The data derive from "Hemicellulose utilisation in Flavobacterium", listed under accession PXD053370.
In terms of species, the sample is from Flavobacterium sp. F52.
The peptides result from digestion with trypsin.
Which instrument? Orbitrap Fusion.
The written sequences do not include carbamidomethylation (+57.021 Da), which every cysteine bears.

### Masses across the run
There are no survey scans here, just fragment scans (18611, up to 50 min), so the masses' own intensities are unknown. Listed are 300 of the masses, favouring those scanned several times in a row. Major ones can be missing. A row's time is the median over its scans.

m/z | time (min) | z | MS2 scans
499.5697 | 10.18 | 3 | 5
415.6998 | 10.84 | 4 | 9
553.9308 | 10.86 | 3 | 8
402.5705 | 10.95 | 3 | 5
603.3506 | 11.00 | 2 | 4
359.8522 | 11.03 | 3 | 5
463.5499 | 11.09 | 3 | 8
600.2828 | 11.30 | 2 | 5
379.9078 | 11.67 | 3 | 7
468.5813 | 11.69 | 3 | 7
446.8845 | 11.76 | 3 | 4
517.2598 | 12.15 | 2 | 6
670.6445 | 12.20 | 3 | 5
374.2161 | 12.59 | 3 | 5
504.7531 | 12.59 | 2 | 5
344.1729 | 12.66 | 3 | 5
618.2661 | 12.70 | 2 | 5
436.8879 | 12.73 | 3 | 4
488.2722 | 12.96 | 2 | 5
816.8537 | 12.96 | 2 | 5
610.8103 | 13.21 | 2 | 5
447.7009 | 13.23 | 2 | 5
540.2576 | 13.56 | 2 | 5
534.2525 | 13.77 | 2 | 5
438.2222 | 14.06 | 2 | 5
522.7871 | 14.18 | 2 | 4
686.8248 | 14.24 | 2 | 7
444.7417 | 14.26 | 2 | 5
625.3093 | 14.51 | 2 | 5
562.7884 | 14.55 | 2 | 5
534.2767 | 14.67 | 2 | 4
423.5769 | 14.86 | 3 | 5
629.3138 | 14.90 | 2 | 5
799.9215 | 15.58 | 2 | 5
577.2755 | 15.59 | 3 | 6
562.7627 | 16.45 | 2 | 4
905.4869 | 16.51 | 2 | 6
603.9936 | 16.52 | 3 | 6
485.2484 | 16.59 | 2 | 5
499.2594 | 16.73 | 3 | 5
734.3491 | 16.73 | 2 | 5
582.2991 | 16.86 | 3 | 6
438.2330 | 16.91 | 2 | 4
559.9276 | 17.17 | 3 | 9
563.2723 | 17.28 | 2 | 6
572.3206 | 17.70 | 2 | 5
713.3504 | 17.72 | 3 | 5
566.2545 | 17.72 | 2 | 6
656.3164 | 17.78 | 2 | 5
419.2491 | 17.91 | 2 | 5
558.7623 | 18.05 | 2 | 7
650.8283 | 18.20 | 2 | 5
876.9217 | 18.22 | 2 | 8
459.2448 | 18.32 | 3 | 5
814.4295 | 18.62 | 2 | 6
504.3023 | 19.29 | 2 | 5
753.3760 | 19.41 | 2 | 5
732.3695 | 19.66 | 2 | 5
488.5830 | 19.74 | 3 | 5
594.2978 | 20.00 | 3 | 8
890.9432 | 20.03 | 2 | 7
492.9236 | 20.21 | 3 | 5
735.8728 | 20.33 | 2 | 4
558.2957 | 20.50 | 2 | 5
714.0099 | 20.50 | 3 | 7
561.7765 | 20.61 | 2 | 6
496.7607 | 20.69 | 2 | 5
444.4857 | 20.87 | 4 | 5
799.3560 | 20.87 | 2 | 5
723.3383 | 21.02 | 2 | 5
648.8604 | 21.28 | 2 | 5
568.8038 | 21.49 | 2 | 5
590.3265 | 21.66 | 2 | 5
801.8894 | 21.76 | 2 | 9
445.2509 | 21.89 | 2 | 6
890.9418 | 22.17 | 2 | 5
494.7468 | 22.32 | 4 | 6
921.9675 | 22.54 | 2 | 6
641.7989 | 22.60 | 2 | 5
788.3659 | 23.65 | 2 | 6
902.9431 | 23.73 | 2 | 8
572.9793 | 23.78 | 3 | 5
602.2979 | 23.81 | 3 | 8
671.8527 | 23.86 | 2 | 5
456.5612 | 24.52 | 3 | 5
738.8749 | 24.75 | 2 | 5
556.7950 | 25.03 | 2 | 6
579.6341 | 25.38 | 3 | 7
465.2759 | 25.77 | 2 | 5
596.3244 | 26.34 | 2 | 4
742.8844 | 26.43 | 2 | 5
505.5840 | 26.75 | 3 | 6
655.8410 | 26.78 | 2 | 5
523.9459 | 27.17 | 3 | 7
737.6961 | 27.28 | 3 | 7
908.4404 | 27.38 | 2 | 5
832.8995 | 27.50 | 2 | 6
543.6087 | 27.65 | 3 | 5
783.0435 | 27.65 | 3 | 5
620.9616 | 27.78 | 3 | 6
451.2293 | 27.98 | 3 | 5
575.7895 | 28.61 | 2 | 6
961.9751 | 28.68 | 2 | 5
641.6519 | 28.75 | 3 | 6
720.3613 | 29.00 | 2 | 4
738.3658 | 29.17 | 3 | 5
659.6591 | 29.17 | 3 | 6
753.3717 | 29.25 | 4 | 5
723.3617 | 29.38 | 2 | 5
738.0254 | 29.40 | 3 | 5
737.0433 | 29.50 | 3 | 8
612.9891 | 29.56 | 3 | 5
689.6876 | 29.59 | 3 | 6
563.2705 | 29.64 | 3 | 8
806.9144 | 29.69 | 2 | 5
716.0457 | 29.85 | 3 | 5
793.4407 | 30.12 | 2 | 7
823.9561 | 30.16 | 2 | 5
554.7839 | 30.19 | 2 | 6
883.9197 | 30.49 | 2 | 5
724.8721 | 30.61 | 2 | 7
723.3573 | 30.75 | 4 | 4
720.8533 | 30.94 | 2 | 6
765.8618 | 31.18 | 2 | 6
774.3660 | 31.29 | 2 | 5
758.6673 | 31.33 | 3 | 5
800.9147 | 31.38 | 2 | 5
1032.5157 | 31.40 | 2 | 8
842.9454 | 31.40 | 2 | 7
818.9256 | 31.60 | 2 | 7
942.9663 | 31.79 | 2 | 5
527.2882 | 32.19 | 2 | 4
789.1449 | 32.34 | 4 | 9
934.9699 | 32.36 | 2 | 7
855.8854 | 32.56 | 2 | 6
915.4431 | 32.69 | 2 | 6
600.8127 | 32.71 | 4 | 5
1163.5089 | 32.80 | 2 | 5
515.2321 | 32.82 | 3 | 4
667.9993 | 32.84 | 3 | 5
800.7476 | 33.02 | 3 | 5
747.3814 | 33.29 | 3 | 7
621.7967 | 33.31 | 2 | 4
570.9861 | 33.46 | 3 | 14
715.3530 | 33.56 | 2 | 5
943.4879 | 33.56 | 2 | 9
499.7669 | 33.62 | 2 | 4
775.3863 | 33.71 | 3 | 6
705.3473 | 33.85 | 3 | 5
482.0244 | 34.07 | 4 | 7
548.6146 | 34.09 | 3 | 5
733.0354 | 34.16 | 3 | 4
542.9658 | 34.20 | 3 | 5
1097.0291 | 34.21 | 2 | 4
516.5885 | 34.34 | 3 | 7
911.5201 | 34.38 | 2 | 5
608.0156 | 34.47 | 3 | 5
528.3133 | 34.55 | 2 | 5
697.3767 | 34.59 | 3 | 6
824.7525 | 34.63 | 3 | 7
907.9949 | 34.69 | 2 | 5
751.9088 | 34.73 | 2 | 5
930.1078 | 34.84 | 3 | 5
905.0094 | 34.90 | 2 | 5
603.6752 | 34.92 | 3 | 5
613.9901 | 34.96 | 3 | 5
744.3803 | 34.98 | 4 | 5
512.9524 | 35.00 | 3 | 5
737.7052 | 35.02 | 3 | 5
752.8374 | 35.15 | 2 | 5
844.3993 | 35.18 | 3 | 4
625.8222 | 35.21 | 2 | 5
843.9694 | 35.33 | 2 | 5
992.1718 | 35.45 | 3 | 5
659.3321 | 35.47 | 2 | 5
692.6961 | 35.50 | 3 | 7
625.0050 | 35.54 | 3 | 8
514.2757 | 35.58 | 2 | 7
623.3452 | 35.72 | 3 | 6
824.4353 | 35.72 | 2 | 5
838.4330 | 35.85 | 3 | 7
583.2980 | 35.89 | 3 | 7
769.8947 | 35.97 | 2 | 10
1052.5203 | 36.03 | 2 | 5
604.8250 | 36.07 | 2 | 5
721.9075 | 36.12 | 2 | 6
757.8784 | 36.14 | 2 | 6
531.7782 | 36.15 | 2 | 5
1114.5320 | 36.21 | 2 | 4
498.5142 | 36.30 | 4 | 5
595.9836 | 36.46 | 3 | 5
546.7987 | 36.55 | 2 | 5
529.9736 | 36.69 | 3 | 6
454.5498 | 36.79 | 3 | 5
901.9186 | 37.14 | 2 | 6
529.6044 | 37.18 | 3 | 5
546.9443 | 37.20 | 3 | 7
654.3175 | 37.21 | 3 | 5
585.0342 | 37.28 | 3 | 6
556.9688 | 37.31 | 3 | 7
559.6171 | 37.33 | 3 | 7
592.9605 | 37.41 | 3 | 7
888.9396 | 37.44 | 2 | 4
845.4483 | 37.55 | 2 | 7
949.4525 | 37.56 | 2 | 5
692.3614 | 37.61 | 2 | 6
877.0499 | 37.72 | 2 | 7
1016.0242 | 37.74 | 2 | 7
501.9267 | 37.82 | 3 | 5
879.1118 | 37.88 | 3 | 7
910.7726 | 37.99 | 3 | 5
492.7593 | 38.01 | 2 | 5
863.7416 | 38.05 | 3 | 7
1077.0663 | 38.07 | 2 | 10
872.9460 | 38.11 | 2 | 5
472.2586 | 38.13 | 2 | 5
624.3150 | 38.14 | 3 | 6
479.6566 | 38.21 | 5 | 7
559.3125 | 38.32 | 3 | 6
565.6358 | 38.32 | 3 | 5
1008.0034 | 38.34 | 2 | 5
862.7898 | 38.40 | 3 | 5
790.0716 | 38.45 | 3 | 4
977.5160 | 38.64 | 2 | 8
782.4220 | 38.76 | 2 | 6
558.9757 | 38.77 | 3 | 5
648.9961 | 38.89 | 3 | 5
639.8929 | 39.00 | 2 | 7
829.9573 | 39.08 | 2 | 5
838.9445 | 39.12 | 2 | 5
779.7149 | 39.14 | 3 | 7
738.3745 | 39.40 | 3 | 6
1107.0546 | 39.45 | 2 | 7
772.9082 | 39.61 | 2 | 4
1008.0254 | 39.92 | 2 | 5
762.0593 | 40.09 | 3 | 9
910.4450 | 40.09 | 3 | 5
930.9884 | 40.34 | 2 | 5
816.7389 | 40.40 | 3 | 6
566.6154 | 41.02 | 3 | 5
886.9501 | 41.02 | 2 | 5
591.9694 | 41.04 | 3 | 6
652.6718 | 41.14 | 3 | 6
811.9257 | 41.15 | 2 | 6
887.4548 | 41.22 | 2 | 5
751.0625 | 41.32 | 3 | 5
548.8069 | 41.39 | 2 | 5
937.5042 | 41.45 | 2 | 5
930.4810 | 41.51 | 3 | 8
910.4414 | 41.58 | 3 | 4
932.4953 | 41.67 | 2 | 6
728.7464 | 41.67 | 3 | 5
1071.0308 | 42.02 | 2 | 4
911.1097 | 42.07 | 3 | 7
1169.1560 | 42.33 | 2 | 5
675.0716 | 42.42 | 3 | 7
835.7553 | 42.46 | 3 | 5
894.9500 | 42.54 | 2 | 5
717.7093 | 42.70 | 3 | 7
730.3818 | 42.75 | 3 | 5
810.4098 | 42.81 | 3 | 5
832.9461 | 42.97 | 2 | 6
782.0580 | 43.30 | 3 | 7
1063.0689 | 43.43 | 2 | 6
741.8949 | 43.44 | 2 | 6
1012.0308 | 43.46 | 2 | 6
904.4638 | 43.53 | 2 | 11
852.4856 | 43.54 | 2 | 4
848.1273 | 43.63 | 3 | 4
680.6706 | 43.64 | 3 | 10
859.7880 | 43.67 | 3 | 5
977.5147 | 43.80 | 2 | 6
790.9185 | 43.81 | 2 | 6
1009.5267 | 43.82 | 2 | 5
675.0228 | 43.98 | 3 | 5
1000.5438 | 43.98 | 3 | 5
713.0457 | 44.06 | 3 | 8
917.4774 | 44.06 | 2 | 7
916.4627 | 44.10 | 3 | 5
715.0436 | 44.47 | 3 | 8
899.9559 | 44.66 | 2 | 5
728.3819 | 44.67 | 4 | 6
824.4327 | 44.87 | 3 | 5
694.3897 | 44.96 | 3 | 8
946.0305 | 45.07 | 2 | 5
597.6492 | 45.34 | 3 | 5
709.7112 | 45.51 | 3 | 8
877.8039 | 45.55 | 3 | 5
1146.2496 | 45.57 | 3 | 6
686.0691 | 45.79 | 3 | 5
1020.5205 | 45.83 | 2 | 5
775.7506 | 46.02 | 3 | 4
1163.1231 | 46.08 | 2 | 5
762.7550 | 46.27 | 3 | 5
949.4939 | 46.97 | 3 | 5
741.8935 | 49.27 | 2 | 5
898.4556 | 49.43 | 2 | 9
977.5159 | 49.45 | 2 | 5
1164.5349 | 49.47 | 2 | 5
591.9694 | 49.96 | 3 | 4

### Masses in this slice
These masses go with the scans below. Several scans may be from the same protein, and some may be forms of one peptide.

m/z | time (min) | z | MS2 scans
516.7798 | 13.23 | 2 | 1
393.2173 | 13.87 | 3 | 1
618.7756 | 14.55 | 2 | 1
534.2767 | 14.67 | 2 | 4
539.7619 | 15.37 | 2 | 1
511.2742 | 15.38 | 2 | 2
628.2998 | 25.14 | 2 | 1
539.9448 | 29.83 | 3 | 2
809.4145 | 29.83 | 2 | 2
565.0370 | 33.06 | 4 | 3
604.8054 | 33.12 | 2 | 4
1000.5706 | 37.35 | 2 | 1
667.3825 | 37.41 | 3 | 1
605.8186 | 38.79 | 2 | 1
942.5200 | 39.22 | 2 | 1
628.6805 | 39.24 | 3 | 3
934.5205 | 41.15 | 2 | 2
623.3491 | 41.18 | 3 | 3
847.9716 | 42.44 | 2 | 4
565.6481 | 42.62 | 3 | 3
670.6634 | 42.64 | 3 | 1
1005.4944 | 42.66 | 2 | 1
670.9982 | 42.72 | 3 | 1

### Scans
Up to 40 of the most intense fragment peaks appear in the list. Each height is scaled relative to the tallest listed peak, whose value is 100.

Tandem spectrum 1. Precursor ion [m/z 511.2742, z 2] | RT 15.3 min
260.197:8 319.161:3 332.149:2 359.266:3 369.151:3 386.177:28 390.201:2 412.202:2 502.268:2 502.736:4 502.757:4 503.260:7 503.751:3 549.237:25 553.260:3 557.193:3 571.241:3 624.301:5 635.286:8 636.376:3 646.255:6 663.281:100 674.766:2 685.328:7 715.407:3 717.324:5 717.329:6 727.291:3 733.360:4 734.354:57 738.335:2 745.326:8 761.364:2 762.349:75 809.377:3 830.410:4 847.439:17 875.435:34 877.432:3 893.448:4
Identified fragments: y2 260.197 | b5++ 332.149 | y3 359.266 | b3-NH3 369.151 | b3 386.177 | precursor-H2O++ 502.268 | precursor-NH3++ 502.757 | b4 549.237 | a5 635.286 | y5 636.376 | b5-NH3 646.255 | b5 663.281 | a6 734.354 | b6-NH3 745.326 | b6 762.349 | y7-H2O 847.439 | b7 875.435
Ranking: {"RNDYNVLK": "99%"}
Source protein: Uncharacterized protein (NU08_4356, A0A444VSJ0, Flavobacterium anhuiense)

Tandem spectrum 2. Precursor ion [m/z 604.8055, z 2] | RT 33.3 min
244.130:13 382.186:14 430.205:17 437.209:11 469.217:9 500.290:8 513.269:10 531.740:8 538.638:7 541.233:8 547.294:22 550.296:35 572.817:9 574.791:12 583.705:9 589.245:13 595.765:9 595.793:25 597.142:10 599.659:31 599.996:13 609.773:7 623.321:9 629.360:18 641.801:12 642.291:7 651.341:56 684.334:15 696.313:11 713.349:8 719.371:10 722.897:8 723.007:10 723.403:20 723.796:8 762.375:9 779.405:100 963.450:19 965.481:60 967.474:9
Identified fragments: b2 244.130 | b3 430.205 | y3 437.209 | b4-NH3 541.233 | y8++ 547.294 | y4 550.296 | precursor-H2O++ 595.793 | b5-NH3 642.291 | y5 651.341 | y6-NH3 762.375 | y6 779.405 | y7 965.481
Ranking: {"DKWQTLFDR": "99%"}
Source protein: Uncharacterized protein (NU08_4356, A0A444VSJ0, Flavobacterium anhuiense)

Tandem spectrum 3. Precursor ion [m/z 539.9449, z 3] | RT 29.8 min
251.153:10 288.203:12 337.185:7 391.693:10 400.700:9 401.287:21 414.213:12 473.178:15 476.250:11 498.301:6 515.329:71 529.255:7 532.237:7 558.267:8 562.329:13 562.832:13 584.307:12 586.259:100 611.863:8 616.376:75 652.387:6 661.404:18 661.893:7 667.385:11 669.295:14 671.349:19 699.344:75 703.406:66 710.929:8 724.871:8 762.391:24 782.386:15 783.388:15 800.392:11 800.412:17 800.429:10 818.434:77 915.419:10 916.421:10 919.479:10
Identified fragments: b6-H2O++ 391.693 | b6++ 400.700 | b9++ 558.267 | y6 616.376 | y7 703.406 | b6-H2O 782.386 | b6-H2O isotope 783.388 | b6 800.392 | y8-H2O 800.412 | y8 818.434 | b7 915.419 | b7 isotope 916.421
Ranking: {"ELKDWQDSLLGGKE": "85%"}
Source protein: LSU ribosomal protein L21p (BB050_03702, A0AAC9D346, Flavobacterium anhuiense)

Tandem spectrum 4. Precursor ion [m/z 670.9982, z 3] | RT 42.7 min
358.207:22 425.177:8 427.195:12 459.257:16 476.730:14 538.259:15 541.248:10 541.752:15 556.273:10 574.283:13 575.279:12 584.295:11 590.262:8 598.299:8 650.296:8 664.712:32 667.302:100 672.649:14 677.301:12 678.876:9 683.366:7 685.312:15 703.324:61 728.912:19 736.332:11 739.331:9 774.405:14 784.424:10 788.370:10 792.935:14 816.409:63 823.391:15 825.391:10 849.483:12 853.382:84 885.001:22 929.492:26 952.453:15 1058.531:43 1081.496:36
Identified fragments: y3 358.207 | b4 425.177 | b7++ 427.195 | y4 459.257 | b8++ 476.730 | b5 538.259 | b9++ 541.248 | b9++ isotope 541.752 | y5-H2O 556.273 | y5 574.283 | b6 667.302 | y6-H2O 685.312 | y6 703.324 | y7 816.409 | a7 825.391 | b7 853.382 | y8 929.492 | b8 952.453 | y9 1058.531 | b9 1081.496
Ranking: {"HESALEWVELLEDTPNK via the M+1 peak": "99%"}
Source protein: Uncharacterized protein (NU08_4356, A0A444VSJ0, Flavobacterium anhuiense)

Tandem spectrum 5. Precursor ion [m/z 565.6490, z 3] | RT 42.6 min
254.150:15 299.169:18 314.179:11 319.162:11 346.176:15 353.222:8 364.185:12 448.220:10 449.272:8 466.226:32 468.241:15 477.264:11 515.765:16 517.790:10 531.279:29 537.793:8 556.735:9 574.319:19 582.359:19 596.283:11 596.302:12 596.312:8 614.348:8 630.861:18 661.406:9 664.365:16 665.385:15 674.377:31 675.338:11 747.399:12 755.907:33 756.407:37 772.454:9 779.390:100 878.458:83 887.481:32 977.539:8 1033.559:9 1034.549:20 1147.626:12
Identified fragments: LYS-H2O internal 346.176 | LYS internal 364.185 | y5 531.279 | y10++ 574.319 | y11++ 630.861 | y12++ 674.377 | y13-NH3++ 747.399 | y13++ 755.907 | y13++ isotope 756.407 | y7 772.454 | y8 887.481 | y9 1034.549 | y10 1147.626
Ranking: {"ALYSLLFDLKPDTAK": "99%"}
Source protein: Uncharacterized protein (NU08_4356, A0A444VSJ0, Flavobacterium anhuiense)

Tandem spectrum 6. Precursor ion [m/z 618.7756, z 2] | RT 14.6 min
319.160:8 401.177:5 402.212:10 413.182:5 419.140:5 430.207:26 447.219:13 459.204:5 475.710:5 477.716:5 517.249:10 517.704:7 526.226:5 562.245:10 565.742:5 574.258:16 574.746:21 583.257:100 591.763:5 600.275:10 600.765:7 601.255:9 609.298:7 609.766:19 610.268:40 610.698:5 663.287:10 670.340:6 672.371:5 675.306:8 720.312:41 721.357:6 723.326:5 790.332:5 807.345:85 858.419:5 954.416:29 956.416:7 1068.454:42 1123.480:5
Identified fragments: y3 319.160 | a4 402.212 | b4-NH3 413.182 | b4 430.207 | y4 447.219 | y5 562.245 | b6 574.258 | y11-NH3++ 574.746 | y11++ 583.257 | precursor-H2O++ 609.766 | precursor-NH3++ 610.268 | y6 663.287 | b7 675.306 | y7 720.312 | b8 790.332 | y8 807.345 | y9 954.416 | y10 1068.454
Ranking: {"APNFSGTDQDGK": "99%"}
Source protein: thioredoxin-dependent peroxiredoxin (bcp_1, A0AAC9GGK5, Flavobacterium anhuiense)

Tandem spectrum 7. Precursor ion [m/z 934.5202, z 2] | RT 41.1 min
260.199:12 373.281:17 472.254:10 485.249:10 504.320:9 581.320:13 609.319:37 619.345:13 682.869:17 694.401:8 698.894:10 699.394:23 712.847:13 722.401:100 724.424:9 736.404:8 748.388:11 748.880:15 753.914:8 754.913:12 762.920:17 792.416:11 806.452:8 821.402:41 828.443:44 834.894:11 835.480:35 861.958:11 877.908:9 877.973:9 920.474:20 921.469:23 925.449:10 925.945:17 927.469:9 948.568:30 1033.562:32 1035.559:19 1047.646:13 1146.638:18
Identified fragments: y2 260.199 | y3 373.281 | b4 472.254 | y4 504.320 | a5 581.320 | b5 609.319 | y5 619.345 | b12++ 682.869 | a6 694.401 | y12++ 698.894 | b6 722.401 | b13++ 748.388 | y13-H2O++ 753.914 | y13++ 762.920 | y7 821.402 | y14++ 828.443 | b7 835.480 | y15++ 877.973 | y8 920.474 | y8 isotope 921.469 | b8 948.568 | y9 1033.562 | b9 1047.646 | y10 1146.638
Ranking: {"IVMQHLLIVSDDMIIK": "99%"}
Source protein: Uncharacterized protein (NU08_4356, A0A444VSJ0, Flavobacterium anhuiense)

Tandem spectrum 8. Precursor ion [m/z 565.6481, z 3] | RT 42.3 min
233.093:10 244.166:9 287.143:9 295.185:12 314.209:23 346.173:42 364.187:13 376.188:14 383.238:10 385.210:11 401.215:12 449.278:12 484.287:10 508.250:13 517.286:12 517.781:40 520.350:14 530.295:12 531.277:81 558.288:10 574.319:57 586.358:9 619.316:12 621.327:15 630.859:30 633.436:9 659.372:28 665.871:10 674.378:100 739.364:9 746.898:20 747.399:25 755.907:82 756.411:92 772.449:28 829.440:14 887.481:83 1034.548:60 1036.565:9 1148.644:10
Same precursor as scan 5 and at about the same time. Recurring here: scan 5's y5, y7, y8, y9, y10++, y11++, y12++ and y13++.
Identified fragments: SLL internal 314.209 | LYS-H2O internal 346.173 | LYS internal 364.187 | LFD internal 376.188 | y9++ 517.781 | b5-H2O 530.295 | y5 531.277 | y10++ 574.319 | y11++ 630.859 | y6 659.372 | y12-NH3++ 665.871 | y12++ 674.378 | y13-H2O++ 746.898 | y13-NH3++ 747.399 | y13++ 755.907 | y13++ isotope 756.411 | y7 772.449 | y8 887.481 | y9 1034.548 | b9 1036.565
Ranking: {"ALYSLLFDLKPDTAK": "99%"}
Source protein: Uncharacterized protein (NU08_4356, A0A444VSJ0, Flavobacterium anhuiense)

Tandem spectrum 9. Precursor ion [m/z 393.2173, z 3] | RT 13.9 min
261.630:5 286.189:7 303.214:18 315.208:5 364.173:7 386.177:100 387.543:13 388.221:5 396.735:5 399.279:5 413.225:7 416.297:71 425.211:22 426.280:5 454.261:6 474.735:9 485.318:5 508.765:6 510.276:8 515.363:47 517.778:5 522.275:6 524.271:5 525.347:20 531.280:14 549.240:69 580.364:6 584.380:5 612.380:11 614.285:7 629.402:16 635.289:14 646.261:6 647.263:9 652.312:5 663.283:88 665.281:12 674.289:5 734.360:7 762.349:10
Relative to scan 1, the neutral mass is about 156.10 Da heavier. Shared peaks include scan 1's b3, b4, b5 and b6. Moved by the same mass: scan 1's y2 to 416.297 (y3 here), y3 to 515.363 (y4 here).
Identified fragments: y2-NH3 286.189 | y2 303.214 | y5++ 315.208 | b3 386.177 | precursor-NH3+++ 387.543 | y6-NH3++ 388.221 | y6++ 396.735 | y3 416.297 | y4 515.363 | b4 549.240 | y5-NH3 612.380 | y5 629.402 | a5 635.289 | b5-NH3 646.261 | b5 663.283 | a6 734.360 | b6 762.349
Ranking: {"RNDYNVLKR": "99%"}
Source protein: Uncharacterized protein (NU08_4356, A0A444VSJ0, Flavobacterium anhuiense)

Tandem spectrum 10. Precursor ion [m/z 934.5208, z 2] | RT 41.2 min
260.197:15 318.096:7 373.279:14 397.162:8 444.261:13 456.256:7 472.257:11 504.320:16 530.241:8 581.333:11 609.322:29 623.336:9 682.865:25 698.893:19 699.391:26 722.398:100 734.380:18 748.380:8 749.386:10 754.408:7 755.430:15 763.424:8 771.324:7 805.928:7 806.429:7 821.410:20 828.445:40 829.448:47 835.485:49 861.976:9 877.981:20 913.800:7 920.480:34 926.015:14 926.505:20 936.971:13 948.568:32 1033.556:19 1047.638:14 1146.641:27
The same precursor as scan 7 and at about the same time. Shared peaks include scan 7's y4, y7, y8, y9, y10, y12++, y14++ and y15++.
Identified fragments: y2 260.197 | SDD internal 318.096 | y3 373.279 | MQH internal 397.162 | a4 444.261 | b4 472.257 | y4 504.320 | b5 609.322 | b12++ 682.865 | y12++ 698.893 | y12++ isotope 699.391 | b6 722.398 | y6 734.380 | b13++ 748.380 | y13-NH3++ 754.408 | y7 821.410 | y14++ 828.445 | b7 835.485 | y15++ 877.981 | y8 920.480 | precursor-NH3++ 926.015 | b8 948.568 | y9 1033.556 | b9 1047.638 | y10 1146.641
Ranking: {"IVMQHLLIVSDDMIIK": "99%"}
Source protein: Uncharacterized protein (NU08_4356, A0A444VSJ0, Flavobacterium anhuiense)

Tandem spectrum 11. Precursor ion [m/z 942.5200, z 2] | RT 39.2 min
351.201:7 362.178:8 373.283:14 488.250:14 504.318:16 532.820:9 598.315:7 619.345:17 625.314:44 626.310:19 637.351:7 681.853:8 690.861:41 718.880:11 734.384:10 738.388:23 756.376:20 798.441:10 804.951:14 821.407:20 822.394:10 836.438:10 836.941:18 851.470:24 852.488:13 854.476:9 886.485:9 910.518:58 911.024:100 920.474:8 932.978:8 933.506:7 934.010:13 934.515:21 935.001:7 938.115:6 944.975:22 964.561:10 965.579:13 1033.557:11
Relative to scan 10, the neutral mass is about 16.00 Da heavier. Shared peaks include scan 10's y3, y4, y6, y7, y8 and y9. Shifted by that mass: scan 10's b4 to 488.250, b5 to 625.314, b6 to 738.388, b7 to 851.470, b8 to 964.561.
Identified fragments: y3 373.283 | b4 488.250 | y4 504.318 | y5 619.345 | b5 625.314 | b12-H2O++ 681.853 | b12++ 690.861 | y6 734.384 | b6 738.388 | b13++ 756.376 | y7 821.407 | y14++ 836.438 | y14++ isotope 836.941 | b7 851.470 | precursor-CH4SO++ 910.518 | precursor-CH4SO++ isotope 911.024 | y8 920.474 | precursor-H2O++ 933.506 | precursor-NH3++ 934.010 | precursor-NH3++ isotope 934.515 | b8 964.561 | y9 1033.557
Ranking: {"IVM[+15.9949]QHLLIVSDDMIIK": "99%"}
Source protein: Uncharacterized protein (NU08_4356, A0A444VSJ0, Flavobacterium anhuiense)

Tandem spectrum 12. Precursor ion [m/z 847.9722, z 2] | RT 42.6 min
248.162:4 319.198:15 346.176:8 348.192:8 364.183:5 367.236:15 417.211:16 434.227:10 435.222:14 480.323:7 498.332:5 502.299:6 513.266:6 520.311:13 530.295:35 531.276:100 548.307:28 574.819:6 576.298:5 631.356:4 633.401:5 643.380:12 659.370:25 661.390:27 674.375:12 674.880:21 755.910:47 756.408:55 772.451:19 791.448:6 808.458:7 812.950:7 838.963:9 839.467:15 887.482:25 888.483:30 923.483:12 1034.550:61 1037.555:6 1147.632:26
Same neutral mass as scan 5, in a different charge state and at about the same time. Recurring here: that scan's y5, y7, y8, y9, y10, y12++ and y13++.
Identified fragments: y3 319.198 | LYS-H2O internal 346.176 | b3 348.192 | LYS internal 364.183 | b4-H2O 417.211 | y4 434.227 | b4 435.222 | y5-H2O 513.266 | a5 520.311 | b5-H2O 530.295 | y5 531.276 | b5 548.307 | b11++ 631.356 | b6-H2O 643.380 | y6 659.370 | b6 661.390 | y12++ 674.375 | y13++ 755.910 | y13++ isotope 756.408 | y7 772.451 | b7 808.458 | precursor-H2O++ 838.963 | precursor-H2O++ isotope 839.467 | y8 887.482 | b8 923.483 | y9 1034.550 | y10 1147.632
Ranking: {"ALYSLLFDLKPDTAK": "99%"}
Source protein: Uncharacterized protein (NU08_4356, A0A444VSJ0, Flavobacterium anhuiense)

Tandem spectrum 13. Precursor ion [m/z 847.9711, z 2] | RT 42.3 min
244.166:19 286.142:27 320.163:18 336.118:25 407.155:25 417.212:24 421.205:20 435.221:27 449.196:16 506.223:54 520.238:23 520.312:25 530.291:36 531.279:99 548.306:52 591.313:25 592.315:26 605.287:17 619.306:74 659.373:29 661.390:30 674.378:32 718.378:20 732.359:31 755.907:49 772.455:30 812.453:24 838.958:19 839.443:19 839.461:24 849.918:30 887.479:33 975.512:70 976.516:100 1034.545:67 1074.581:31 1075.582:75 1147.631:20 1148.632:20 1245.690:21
Same precursor as scan 12 and at about the same time. Recurring here: that scan's y5, y6, y7, y8, y9, y10, y12++ and y13++.
Identified fragments: b4-H2O 417.212 | b4 435.221 | a5 520.312 | b5-H2O 530.291 | y5 531.279 | b5 548.306 | y6 659.373 | b6 661.390 | y12++ 674.378 | y13++ 755.907 | y7 772.455 | y14++ 812.453 | precursor-H2O++ 838.958 | precursor-NH3++ 839.461 | y8 887.479 | y9 1034.545 | y10 1147.631 | y10 isotope 1148.632
Ranking: {"ALYSLLFDLKPDTAK": "99%"}
Source protein: Uncharacterized protein (NU08_4356, A0A444VSJ0, Flavobacterium anhuiense)

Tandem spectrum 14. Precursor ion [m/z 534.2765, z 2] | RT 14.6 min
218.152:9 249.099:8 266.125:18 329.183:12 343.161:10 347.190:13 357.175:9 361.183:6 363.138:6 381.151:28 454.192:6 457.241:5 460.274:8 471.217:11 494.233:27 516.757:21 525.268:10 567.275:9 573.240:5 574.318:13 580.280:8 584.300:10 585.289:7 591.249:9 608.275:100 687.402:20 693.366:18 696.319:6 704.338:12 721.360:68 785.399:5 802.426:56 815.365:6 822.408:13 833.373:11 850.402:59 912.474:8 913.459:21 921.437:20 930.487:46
Identified fragments: y2 218.152 | b2-NH3 249.099 | b2 266.125 | y3-H2O 329.183 | DLN internal 343.161 | y3 347.190 | QDL internal 357.175 | b6++ 361.183 | b3-H2O 363.138 | b3 381.151 | y4 460.274 | QDLN internal 471.217 | b4 494.233 | precursor-H2O++ 525.268 | y5 574.318 | a5 580.280 | b5-NH3 591.249 | b5 608.275 | y6 687.402 | a6 693.366 | b6-NH3 704.338 | b6 721.360 | y7-NH3 785.399 | y7 802.426 | a7 822.408 | b7-NH3 833.373 | b7 850.402 | y8-H2O 912.474 | y8-NH3 913.459 | b8 921.437 | y8 930.487
Ranking: {"HQDLNLEAK": "99%"}
Source protein: Uncharacterized protein (NU08_4356, A0A444VSJ0, Flavobacterium anhuiense)

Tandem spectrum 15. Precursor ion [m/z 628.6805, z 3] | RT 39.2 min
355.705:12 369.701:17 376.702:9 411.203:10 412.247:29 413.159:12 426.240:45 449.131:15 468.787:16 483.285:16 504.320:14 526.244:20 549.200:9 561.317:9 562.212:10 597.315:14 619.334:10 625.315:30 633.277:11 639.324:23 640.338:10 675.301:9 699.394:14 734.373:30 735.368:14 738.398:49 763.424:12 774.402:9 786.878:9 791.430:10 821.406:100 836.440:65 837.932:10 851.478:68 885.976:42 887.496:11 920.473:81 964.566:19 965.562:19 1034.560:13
The same neutral mass as scan 11, at another charge and at about the same time. Recurring here: that scan's b6, b7, b8, y4, y6, y7, y8 and y14++.
Identified fragments: b6++ 369.701 | y7++ 411.203 | M[+15.9949]QH internal 413.159 | b7++ 426.240 | SDDM internal 449.131 | y4 504.320 | M[+15.9949]QHL internal 526.244 | a5 597.315 | b5 625.315 | y6 734.373 | b6 738.398 | y7 821.406 | y14++ 836.440 | b7 851.478 | y15++ 885.976 | y8 920.473 | b8 964.566 | b8 isotope 965.562
Ranking: {"IVM[+15.9949]QHLLIVSDDMIIK": "99%"}
Source protein: Uncharacterized protein (NU08_4356, A0A444VSJ0, Flavobacterium anhuiense)

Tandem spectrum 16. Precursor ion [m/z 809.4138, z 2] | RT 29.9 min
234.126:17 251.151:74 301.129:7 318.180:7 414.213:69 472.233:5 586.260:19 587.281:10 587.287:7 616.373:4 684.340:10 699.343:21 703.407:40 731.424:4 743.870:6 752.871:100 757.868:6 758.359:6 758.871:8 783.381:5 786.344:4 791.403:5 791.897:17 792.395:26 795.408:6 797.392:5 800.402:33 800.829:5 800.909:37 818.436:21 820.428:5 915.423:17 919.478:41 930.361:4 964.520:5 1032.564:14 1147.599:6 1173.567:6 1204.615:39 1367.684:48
Same neutral mass as scan 3, at another charge and at about the same time. Recurring here: scan 3's b6, b7, y6, y7 and y8.
Identified fragments: y6 616.373 | y7 703.407 | b6-NH3 783.381 | b6 800.402 | precursor-NH3++ 800.909 | y8 818.436 | b7 915.423
Ranking: {"ELKDWQDSLLGGKE": "60%"}
Source protein: LSU ribosomal protein L21p (BB050_03702, A0AAC9D346, Flavobacterium anhuiense), if the peptide is right

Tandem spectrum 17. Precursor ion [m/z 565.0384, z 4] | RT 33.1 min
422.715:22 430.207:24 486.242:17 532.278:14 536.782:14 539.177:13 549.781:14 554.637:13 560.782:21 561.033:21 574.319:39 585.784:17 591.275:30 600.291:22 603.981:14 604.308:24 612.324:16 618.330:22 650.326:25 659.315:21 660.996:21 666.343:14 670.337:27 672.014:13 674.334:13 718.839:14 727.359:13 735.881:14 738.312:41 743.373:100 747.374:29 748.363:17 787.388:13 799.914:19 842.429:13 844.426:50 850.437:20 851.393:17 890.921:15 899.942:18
Identified fragments: b3 430.207 | precursor-NH3++++ 560.782 | precursor-NH3++++ isotope 561.033 | y5 574.319 | y10++ 612.324 | b5 659.315 | y16+++ 672.014 | y12++ 743.373 | y13++ 799.914 | y14++ 850.437 | b14-NH3++ 890.921
Ranking: {"DKWQTLFDRHQDLNLEAK": "90%"}
Source protein: Uncharacterized protein (NU08_4356, A0A444VSJ0, Flavobacterium anhuiense)

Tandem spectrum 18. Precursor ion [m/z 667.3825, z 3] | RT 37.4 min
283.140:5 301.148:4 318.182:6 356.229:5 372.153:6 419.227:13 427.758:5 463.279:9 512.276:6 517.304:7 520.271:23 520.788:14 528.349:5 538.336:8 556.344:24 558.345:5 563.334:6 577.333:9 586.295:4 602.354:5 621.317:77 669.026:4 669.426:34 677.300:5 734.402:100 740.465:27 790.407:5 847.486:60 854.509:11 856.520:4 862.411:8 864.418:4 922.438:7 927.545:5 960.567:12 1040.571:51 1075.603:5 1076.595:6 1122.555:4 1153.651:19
Identified fragments: y3-NH3 301.148 | y3 318.182 | b3 356.229 | ANAD internal 372.153 | y4 419.227 | b8++ 427.758 | b9++ 463.279 | b10-NH3++ 512.276 | y5 520.271 | b10++ 520.788 | a5 528.349 | b5-H2O 538.336 | b5 556.344 | b11++ 577.333 | y6 621.317 | b6 669.426 | y7 734.402 | b7 740.465 | y8 847.486 | b8 854.509 | y9 960.567 | b10 1040.571 | y10 1075.603 | b11 1153.651
Ranking: {"KLNTVIANADIIITTTGNK": "99%"}

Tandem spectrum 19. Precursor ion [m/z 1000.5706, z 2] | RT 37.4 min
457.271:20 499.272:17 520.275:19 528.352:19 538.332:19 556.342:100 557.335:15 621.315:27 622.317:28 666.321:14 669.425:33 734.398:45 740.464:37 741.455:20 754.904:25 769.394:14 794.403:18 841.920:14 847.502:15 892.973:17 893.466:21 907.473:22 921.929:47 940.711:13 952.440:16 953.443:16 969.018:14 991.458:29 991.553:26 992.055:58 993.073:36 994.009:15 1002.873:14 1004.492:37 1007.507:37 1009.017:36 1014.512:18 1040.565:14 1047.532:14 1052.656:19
Same neutral mass as scan 18, in a different charge state and at about the same time. Recurring here: scan 18's b5, b6, b7, b10, y5, y6 and y7.
Identified fragments: b4 457.271 | y5 520.275 | b5-H2O 538.332 | b5 556.342 | y6 621.315 | y12-NH3++ 622.317 | b6 669.425 | y7 734.398 | b7 740.464 | precursor-H2O++ 991.553 | precursor-NH3++ 992.055 | b10 1040.565
Ranking: {"KLNTVIANADIIITTTGNK": "99%"}

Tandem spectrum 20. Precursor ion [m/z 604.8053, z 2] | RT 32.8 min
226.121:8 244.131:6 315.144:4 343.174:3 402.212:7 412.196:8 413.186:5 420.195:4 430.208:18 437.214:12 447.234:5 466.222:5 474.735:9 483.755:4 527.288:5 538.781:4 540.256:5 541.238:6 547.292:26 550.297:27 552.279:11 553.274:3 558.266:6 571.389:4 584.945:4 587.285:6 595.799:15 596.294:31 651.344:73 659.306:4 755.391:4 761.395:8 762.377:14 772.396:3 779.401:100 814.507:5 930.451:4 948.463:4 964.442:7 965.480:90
Same precursor as scan 2. Recurring here: that scan's b2, b3, y3, y4, y5, y6, y7 and y8++.
Identified fragments: b2-H2O 226.121 | b2 244.131 | WQ internal 315.144 | a3 402.212 | b3-H2O 412.196 | b3 430.208 | y3 437.214 | y7-NH3++ 474.735 | y8-NH3++ 538.781 | b4-H2O 540.256 | b4-NH3 541.238 | y8++ 547.292 | y4 550.297 | b4 558.266 | precursor-H2O++ 595.799 | precursor-NH3++ 596.294 | y5 651.344 | b5 659.306 | y6-H2O 761.395 | y6-NH3 762.377 | b6 772.396 | y6 779.401 | y7-NH3 948.463 | y7 965.480
Ranking: {"DKWQTLFDR": "99%"}
Source protein: Uncharacterized protein (NU08_4356, A0A444VSJ0, Flavobacterium anhuiense)

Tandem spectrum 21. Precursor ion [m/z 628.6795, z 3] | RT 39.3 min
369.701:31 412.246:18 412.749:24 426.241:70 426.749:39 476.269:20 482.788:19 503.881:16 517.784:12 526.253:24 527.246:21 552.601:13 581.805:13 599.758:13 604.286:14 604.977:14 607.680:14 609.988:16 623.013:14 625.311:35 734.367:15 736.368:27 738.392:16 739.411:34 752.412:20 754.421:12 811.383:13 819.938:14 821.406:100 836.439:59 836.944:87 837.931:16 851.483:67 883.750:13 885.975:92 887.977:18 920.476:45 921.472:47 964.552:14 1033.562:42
The same precursor as scan 15 and at about the same time. The peaks in common include scan 15's b7, b7++, b8, y6, y7, y8, y14++ and y15++.
Identified fragments: b6++ 369.701 | b7++ 426.241 | b8++ 482.788 | precursor-NH3+++ 623.013 | b5 625.311 | y6 734.367 | b6 738.392 | y13-NH3++ 754.421 | y7 821.406 | y14++ 836.439 | y14++ isotope 836.944 | b7 851.483 | y15++ 885.975 | y8 920.476 | y8 isotope 921.472 | b8 964.552 | y9 1033.562
Ranking: {"IVM[+15.9949]QHLLIVSDDMIIK": "99%"}
Source protein: Uncharacterized protein (NU08_4356, A0A444VSJ0, Flavobacterium anhuiense)

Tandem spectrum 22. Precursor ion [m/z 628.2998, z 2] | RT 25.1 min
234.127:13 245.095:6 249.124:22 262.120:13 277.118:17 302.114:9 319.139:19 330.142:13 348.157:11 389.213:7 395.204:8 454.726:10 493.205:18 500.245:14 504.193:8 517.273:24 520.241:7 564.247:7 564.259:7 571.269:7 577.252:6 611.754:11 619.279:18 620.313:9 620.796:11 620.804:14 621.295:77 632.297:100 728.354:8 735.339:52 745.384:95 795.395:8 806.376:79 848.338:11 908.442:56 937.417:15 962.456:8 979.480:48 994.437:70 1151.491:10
Identified fragments: y3 389.213 | b4-H2O 493.205 | y4-NH3 500.245 | y4 517.273 | y5 632.297 | y6-NH3 728.354 | y6 745.384
Ranking: {"EYAFLDQQNK": "90%"}
Source protein: Anti-sigma-K factor RskA (NU08_2320, A0A444VYW7, Flavobacterium anhuiense)

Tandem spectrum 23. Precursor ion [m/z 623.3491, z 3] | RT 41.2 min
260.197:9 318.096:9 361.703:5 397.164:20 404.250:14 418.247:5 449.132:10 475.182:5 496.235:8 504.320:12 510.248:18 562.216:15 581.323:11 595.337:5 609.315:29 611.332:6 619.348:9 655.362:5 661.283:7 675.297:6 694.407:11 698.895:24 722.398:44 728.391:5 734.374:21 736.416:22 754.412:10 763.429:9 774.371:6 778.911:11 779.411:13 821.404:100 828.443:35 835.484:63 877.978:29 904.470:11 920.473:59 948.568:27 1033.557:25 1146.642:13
Same neutral mass as scan 7, in a different charge state and at about the same time. Shared peaks include scan 7's y5, y7, y8, y9, y10, y12++, y14++ and y15++.
Identified fragments: y2 260.197 | b6++ 361.703 | MQH internal 397.164 | b7++ 418.247 | SDDM internal 449.132 | DDMI internal 475.182 | VMQH internal 496.235 | y4 504.320 | MQHL internal 510.248 | a5 581.323 | b5 609.315 | y5 619.348 | a6 694.407 | y12++ 698.895 | b6 722.398 | y6 734.374 | y13-NH3++ 754.412 | y7 821.404 | y14++ 828.443 | b7 835.484 | y15++ 877.978 | y8 920.473 | b8 948.568 | y9 1033.557 | y10 1146.642
Ranking: {"IVMQHLLIVSDDMIIK": "99%"}
Source protein: Uncharacterized protein (NU08_4356, A0A444VSJ0, Flavobacterium anhuiense)

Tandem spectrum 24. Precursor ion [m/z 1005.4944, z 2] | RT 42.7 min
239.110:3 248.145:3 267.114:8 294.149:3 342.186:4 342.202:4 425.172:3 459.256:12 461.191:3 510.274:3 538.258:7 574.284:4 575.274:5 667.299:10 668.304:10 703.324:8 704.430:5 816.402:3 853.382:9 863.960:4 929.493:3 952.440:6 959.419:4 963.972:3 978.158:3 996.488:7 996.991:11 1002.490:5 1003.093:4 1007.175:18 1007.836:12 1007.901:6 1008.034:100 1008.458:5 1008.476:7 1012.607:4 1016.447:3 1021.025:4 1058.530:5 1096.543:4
Identified fragments: a2 239.110 | b2 267.114 | VEL internal 342.202 | b4 425.172 | y4 459.256 | b5 538.258 | y5 574.284 | b6 667.299 | y6 703.324 | y7 816.402 | b7 853.382 | y8 929.493 | b8 952.440 | precursor-H2O++ 996.488 | precursor-NH3++ 996.991 | y9 1058.530
Ranking: {"HESALEWVELLEDTPNK": "99%"}
Source protein: Uncharacterized protein (NU08_4356, A0A444VSJ0, Flavobacterium anhuiense)

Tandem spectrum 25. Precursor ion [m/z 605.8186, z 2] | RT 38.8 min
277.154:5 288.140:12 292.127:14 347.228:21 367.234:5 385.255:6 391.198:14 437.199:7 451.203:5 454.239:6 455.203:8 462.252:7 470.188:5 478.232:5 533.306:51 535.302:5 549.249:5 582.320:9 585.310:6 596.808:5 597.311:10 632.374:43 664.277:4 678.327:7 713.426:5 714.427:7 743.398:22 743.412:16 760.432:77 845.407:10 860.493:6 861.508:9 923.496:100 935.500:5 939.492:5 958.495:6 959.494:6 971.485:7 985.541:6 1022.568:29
Identified fragments: b3 288.140 | YQ internal 292.127 | y3 347.228 | VYQ internal 391.198 | b4 451.203 | y7++ 462.252 | y4 533.306 | precursor-H2O++ 596.808 | y5 632.374 | b6 678.327 | y6-NH3 743.412 | y6 760.432 | y7 923.496 | y8 1022.568
Ranking: {"GMVYQVWSLK": "99%"}
Source protein: Anti-sigma-K factor RskA (NU08_2320, A0A444VYW7, Flavobacterium anhuiense)

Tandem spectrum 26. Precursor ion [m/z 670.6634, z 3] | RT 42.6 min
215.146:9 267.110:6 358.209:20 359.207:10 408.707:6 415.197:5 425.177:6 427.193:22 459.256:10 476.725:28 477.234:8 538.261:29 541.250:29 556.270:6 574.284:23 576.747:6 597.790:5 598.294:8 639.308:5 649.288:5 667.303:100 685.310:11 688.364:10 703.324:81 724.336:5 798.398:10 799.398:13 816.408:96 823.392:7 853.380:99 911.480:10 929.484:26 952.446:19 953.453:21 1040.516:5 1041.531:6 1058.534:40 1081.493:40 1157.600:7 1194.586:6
Same neutral mass as scan 24, at another charge and at about the same time. Shared peaks include scan 24's b7, b8, y4, y5, y6, y7, y8 and y9.
Identified fragments: b2 267.110 | y3 358.209 | y7++ 408.707 | EWV internal 415.197 | b4 425.177 | b7++ 427.193 | y4 459.256 | b8++ 476.725 | b5 538.261 | b9++ 541.250 | y5-H2O 556.270 | y5 574.284 | b10++ 597.790 | a6 639.308 | b6-H2O 649.288 | b6 667.303 | y6-H2O 685.310 | y6 703.324 | y7-H2O 798.398 | y7 816.408 | b7 853.380 | y8-H2O 911.480 | y8 929.484 | b8 952.446 | b8 isotope 953.453 | y9-H2O 1040.516 | y9 1058.534 | b9 1081.493 | y10 1157.600 | b10 1194.586
Ranking: {"HESALEWVELLEDTPNK": "99%"}
Source protein: Uncharacterized protein (NU08_4356, A0A444VSJ0, Flavobacterium anhuiense)

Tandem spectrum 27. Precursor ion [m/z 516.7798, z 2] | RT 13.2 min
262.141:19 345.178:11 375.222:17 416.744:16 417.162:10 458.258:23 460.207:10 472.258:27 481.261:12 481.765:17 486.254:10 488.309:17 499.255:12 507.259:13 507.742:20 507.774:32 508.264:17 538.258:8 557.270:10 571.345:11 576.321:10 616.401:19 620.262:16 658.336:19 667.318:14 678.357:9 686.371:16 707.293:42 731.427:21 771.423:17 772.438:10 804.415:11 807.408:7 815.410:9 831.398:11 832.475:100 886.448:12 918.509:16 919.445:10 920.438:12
Identified fragments: y2 262.141 | TDK internal 345.178 | y3 375.222 | y7++ 416.744 | b4 417.162 | TDKI internal 458.258 | y8-H2O++ 472.258 | y8++ 481.261 | y4 488.309 | precursor-H2O++ 507.774 | precursor-NH3++ 508.264 | y5 616.401 | b6 658.336 | y6 731.427 | b7 771.423 | y7 832.475 | b8 886.448
Ranking: {"AETDKIIDK": "99%"}
Source protein: Uncharacterized protein (NU08_4356, A0A444VSJ0, Flavobacterium anhuiense)

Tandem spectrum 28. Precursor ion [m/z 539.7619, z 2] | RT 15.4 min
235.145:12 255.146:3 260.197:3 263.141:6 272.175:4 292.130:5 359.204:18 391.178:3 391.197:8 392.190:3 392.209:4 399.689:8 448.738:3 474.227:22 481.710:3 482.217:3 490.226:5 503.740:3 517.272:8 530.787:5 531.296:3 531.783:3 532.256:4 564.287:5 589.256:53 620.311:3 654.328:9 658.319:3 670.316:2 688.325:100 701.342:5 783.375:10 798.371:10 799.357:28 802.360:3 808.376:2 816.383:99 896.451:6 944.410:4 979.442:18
Identified fragments: a2 235.145 | y2-NH3 255.146 | b2 263.141 | y2 272.175 | YQ internal 292.130 | y3 359.204 | b3 391.197 | y7-H2O++ 399.689 | y4 474.227 | y8-NH3++ 481.710 | y8++ 490.226 | y5 589.256 | y6-H2O 670.316 | y6 688.325 | y7-H2O 798.371 | y7-NH3 799.357 | y7 816.383 | y8 979.442
Ranking: {"VYQVDDSPR": "99%"}
Source protein: Uncharacterized protein (NU08_4356, A0A444VSJ0, Flavobacterium anhuiense)

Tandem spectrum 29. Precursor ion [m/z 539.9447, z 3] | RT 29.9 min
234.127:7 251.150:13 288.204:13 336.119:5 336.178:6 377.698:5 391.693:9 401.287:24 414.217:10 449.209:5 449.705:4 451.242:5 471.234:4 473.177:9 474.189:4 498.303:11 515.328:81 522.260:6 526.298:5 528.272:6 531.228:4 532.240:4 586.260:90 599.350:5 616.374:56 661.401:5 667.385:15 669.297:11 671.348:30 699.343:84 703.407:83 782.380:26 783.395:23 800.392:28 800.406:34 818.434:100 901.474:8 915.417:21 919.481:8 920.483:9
Same precursor as scan 3 and at about the same time. Shared peaks include scan 3's b6, b7, y6, y7 and y8.
Identified fragments: b6-H2O++ 391.693 | b7-H2O++ 449.209 | b7-NH3++ 449.705 | y6-NH3 599.350 | y6 616.374 | y7 703.407 | b6 800.392 | y8 818.434 | b7 915.417
Ranking: {"ELKDWQDSLLGGKE": "60%"}
Source protein: LSU ribosomal protein L21p (BB050_03702, A0AAC9D346, Flavobacterium anhuiense), if the peptide is right

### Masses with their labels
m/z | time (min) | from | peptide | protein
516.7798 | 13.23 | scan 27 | AETDKIIDK | Uncharacterized protein (A0A444VSJ0)
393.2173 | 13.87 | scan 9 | RNDYNVLKR | Uncharacterized protein (A0A444VSJ0)
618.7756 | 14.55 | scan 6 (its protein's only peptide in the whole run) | APNFSGTDQDGK | thioredoxin-dependent peroxiredoxin (A0AAC9GGK5) (rests on one peptide)
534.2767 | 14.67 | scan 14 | HQDLNLEAK | Uncharacterized protein (A0A444VSJ0)
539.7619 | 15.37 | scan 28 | VYQVDDSPR | Uncharacterized protein (A0A444VSJ0)
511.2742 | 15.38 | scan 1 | RNDYNVLK | Uncharacterized protein (A0A444VSJ0)
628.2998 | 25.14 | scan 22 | EYAFLDQQNK | Anti-sigma-K factor RskA (A0A444VYW7)
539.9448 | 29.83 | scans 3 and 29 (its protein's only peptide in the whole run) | ELKDWQDSLLGGKE | LSU ribosomal protein L21p (A0AAC9D346) (rests on one peptide)
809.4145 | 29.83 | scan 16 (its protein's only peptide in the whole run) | ELKDWQDSLLGGKE (uncertain) | LSU ribosomal protein L21p (A0AAC9D346), if the peptide is right (rests on one peptide)
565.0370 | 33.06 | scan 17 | DKWQTLFDRHQDLNLEAK | Uncharacterized protein (A0A444VSJ0)
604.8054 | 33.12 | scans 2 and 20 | DKWQTLFDR | Uncharacterized protein (A0A444VSJ0)
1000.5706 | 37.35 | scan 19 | KLNTVIANADIIITTTGNK | -
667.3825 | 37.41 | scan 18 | KLNTVIANADIIITTTGNK | -
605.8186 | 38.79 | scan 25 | GMVYQVWSLK | Anti-sigma-K factor RskA (A0A444VYW7)
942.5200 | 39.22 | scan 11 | IVM[+15.9949]QHLLIVSDDMIIK | Uncharacterized protein (A0A444VSJ0)
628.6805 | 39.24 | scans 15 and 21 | IVM[+15.9949]QHLLIVSDDMIIK | Uncharacterized protein (A0A444VSJ0)
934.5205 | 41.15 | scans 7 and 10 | IVMQHLLIVSDDMIIK | Uncharacterized protein (A0A444VSJ0)
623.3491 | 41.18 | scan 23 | IVMQHLLIVSDDMIIK | Uncharacterized protein (A0A444VSJ0)
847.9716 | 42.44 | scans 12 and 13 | ALYSLLFDLKPDTAK | Uncharacterized protein (A0A444VSJ0)
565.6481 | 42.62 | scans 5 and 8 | ALYSLLFDLKPDTAK | Uncharacterized protein (A0A444VSJ0)
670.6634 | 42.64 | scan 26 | HESALEWVELLEDTPNK | Uncharacterized protein (A0A444VSJ0)
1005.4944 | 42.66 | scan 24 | HESALEWVELLEDTPNK | Uncharacterized protein (A0A444VSJ0)
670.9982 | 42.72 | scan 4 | HESALEWVELLEDTPNK via the M+1 peak | Uncharacterized protein (A0A444VSJ0)

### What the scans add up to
- Scans 1, 2, 4, 5, 7, 8, 9, 10, 11, 12, 13, 14, 15, 17, 20, 21, 23, 24, 26, 27 and 28: 10 peptides of Uncharacterized protein (NU08_4356, A0A444VSJ0, Flavobacterium anhuiense). These scans cover residues 65-97, 137-145, 177-185, 252-269 and 274-297 of its 300 residues.
- Scans 22 and 25: 2 peptides of Anti-sigma-K factor RskA (NU08_2320, A0A444VYW7, Flavobacterium anhuiense). These scans cover residues 131-140 and 194-203 of its 262 residues.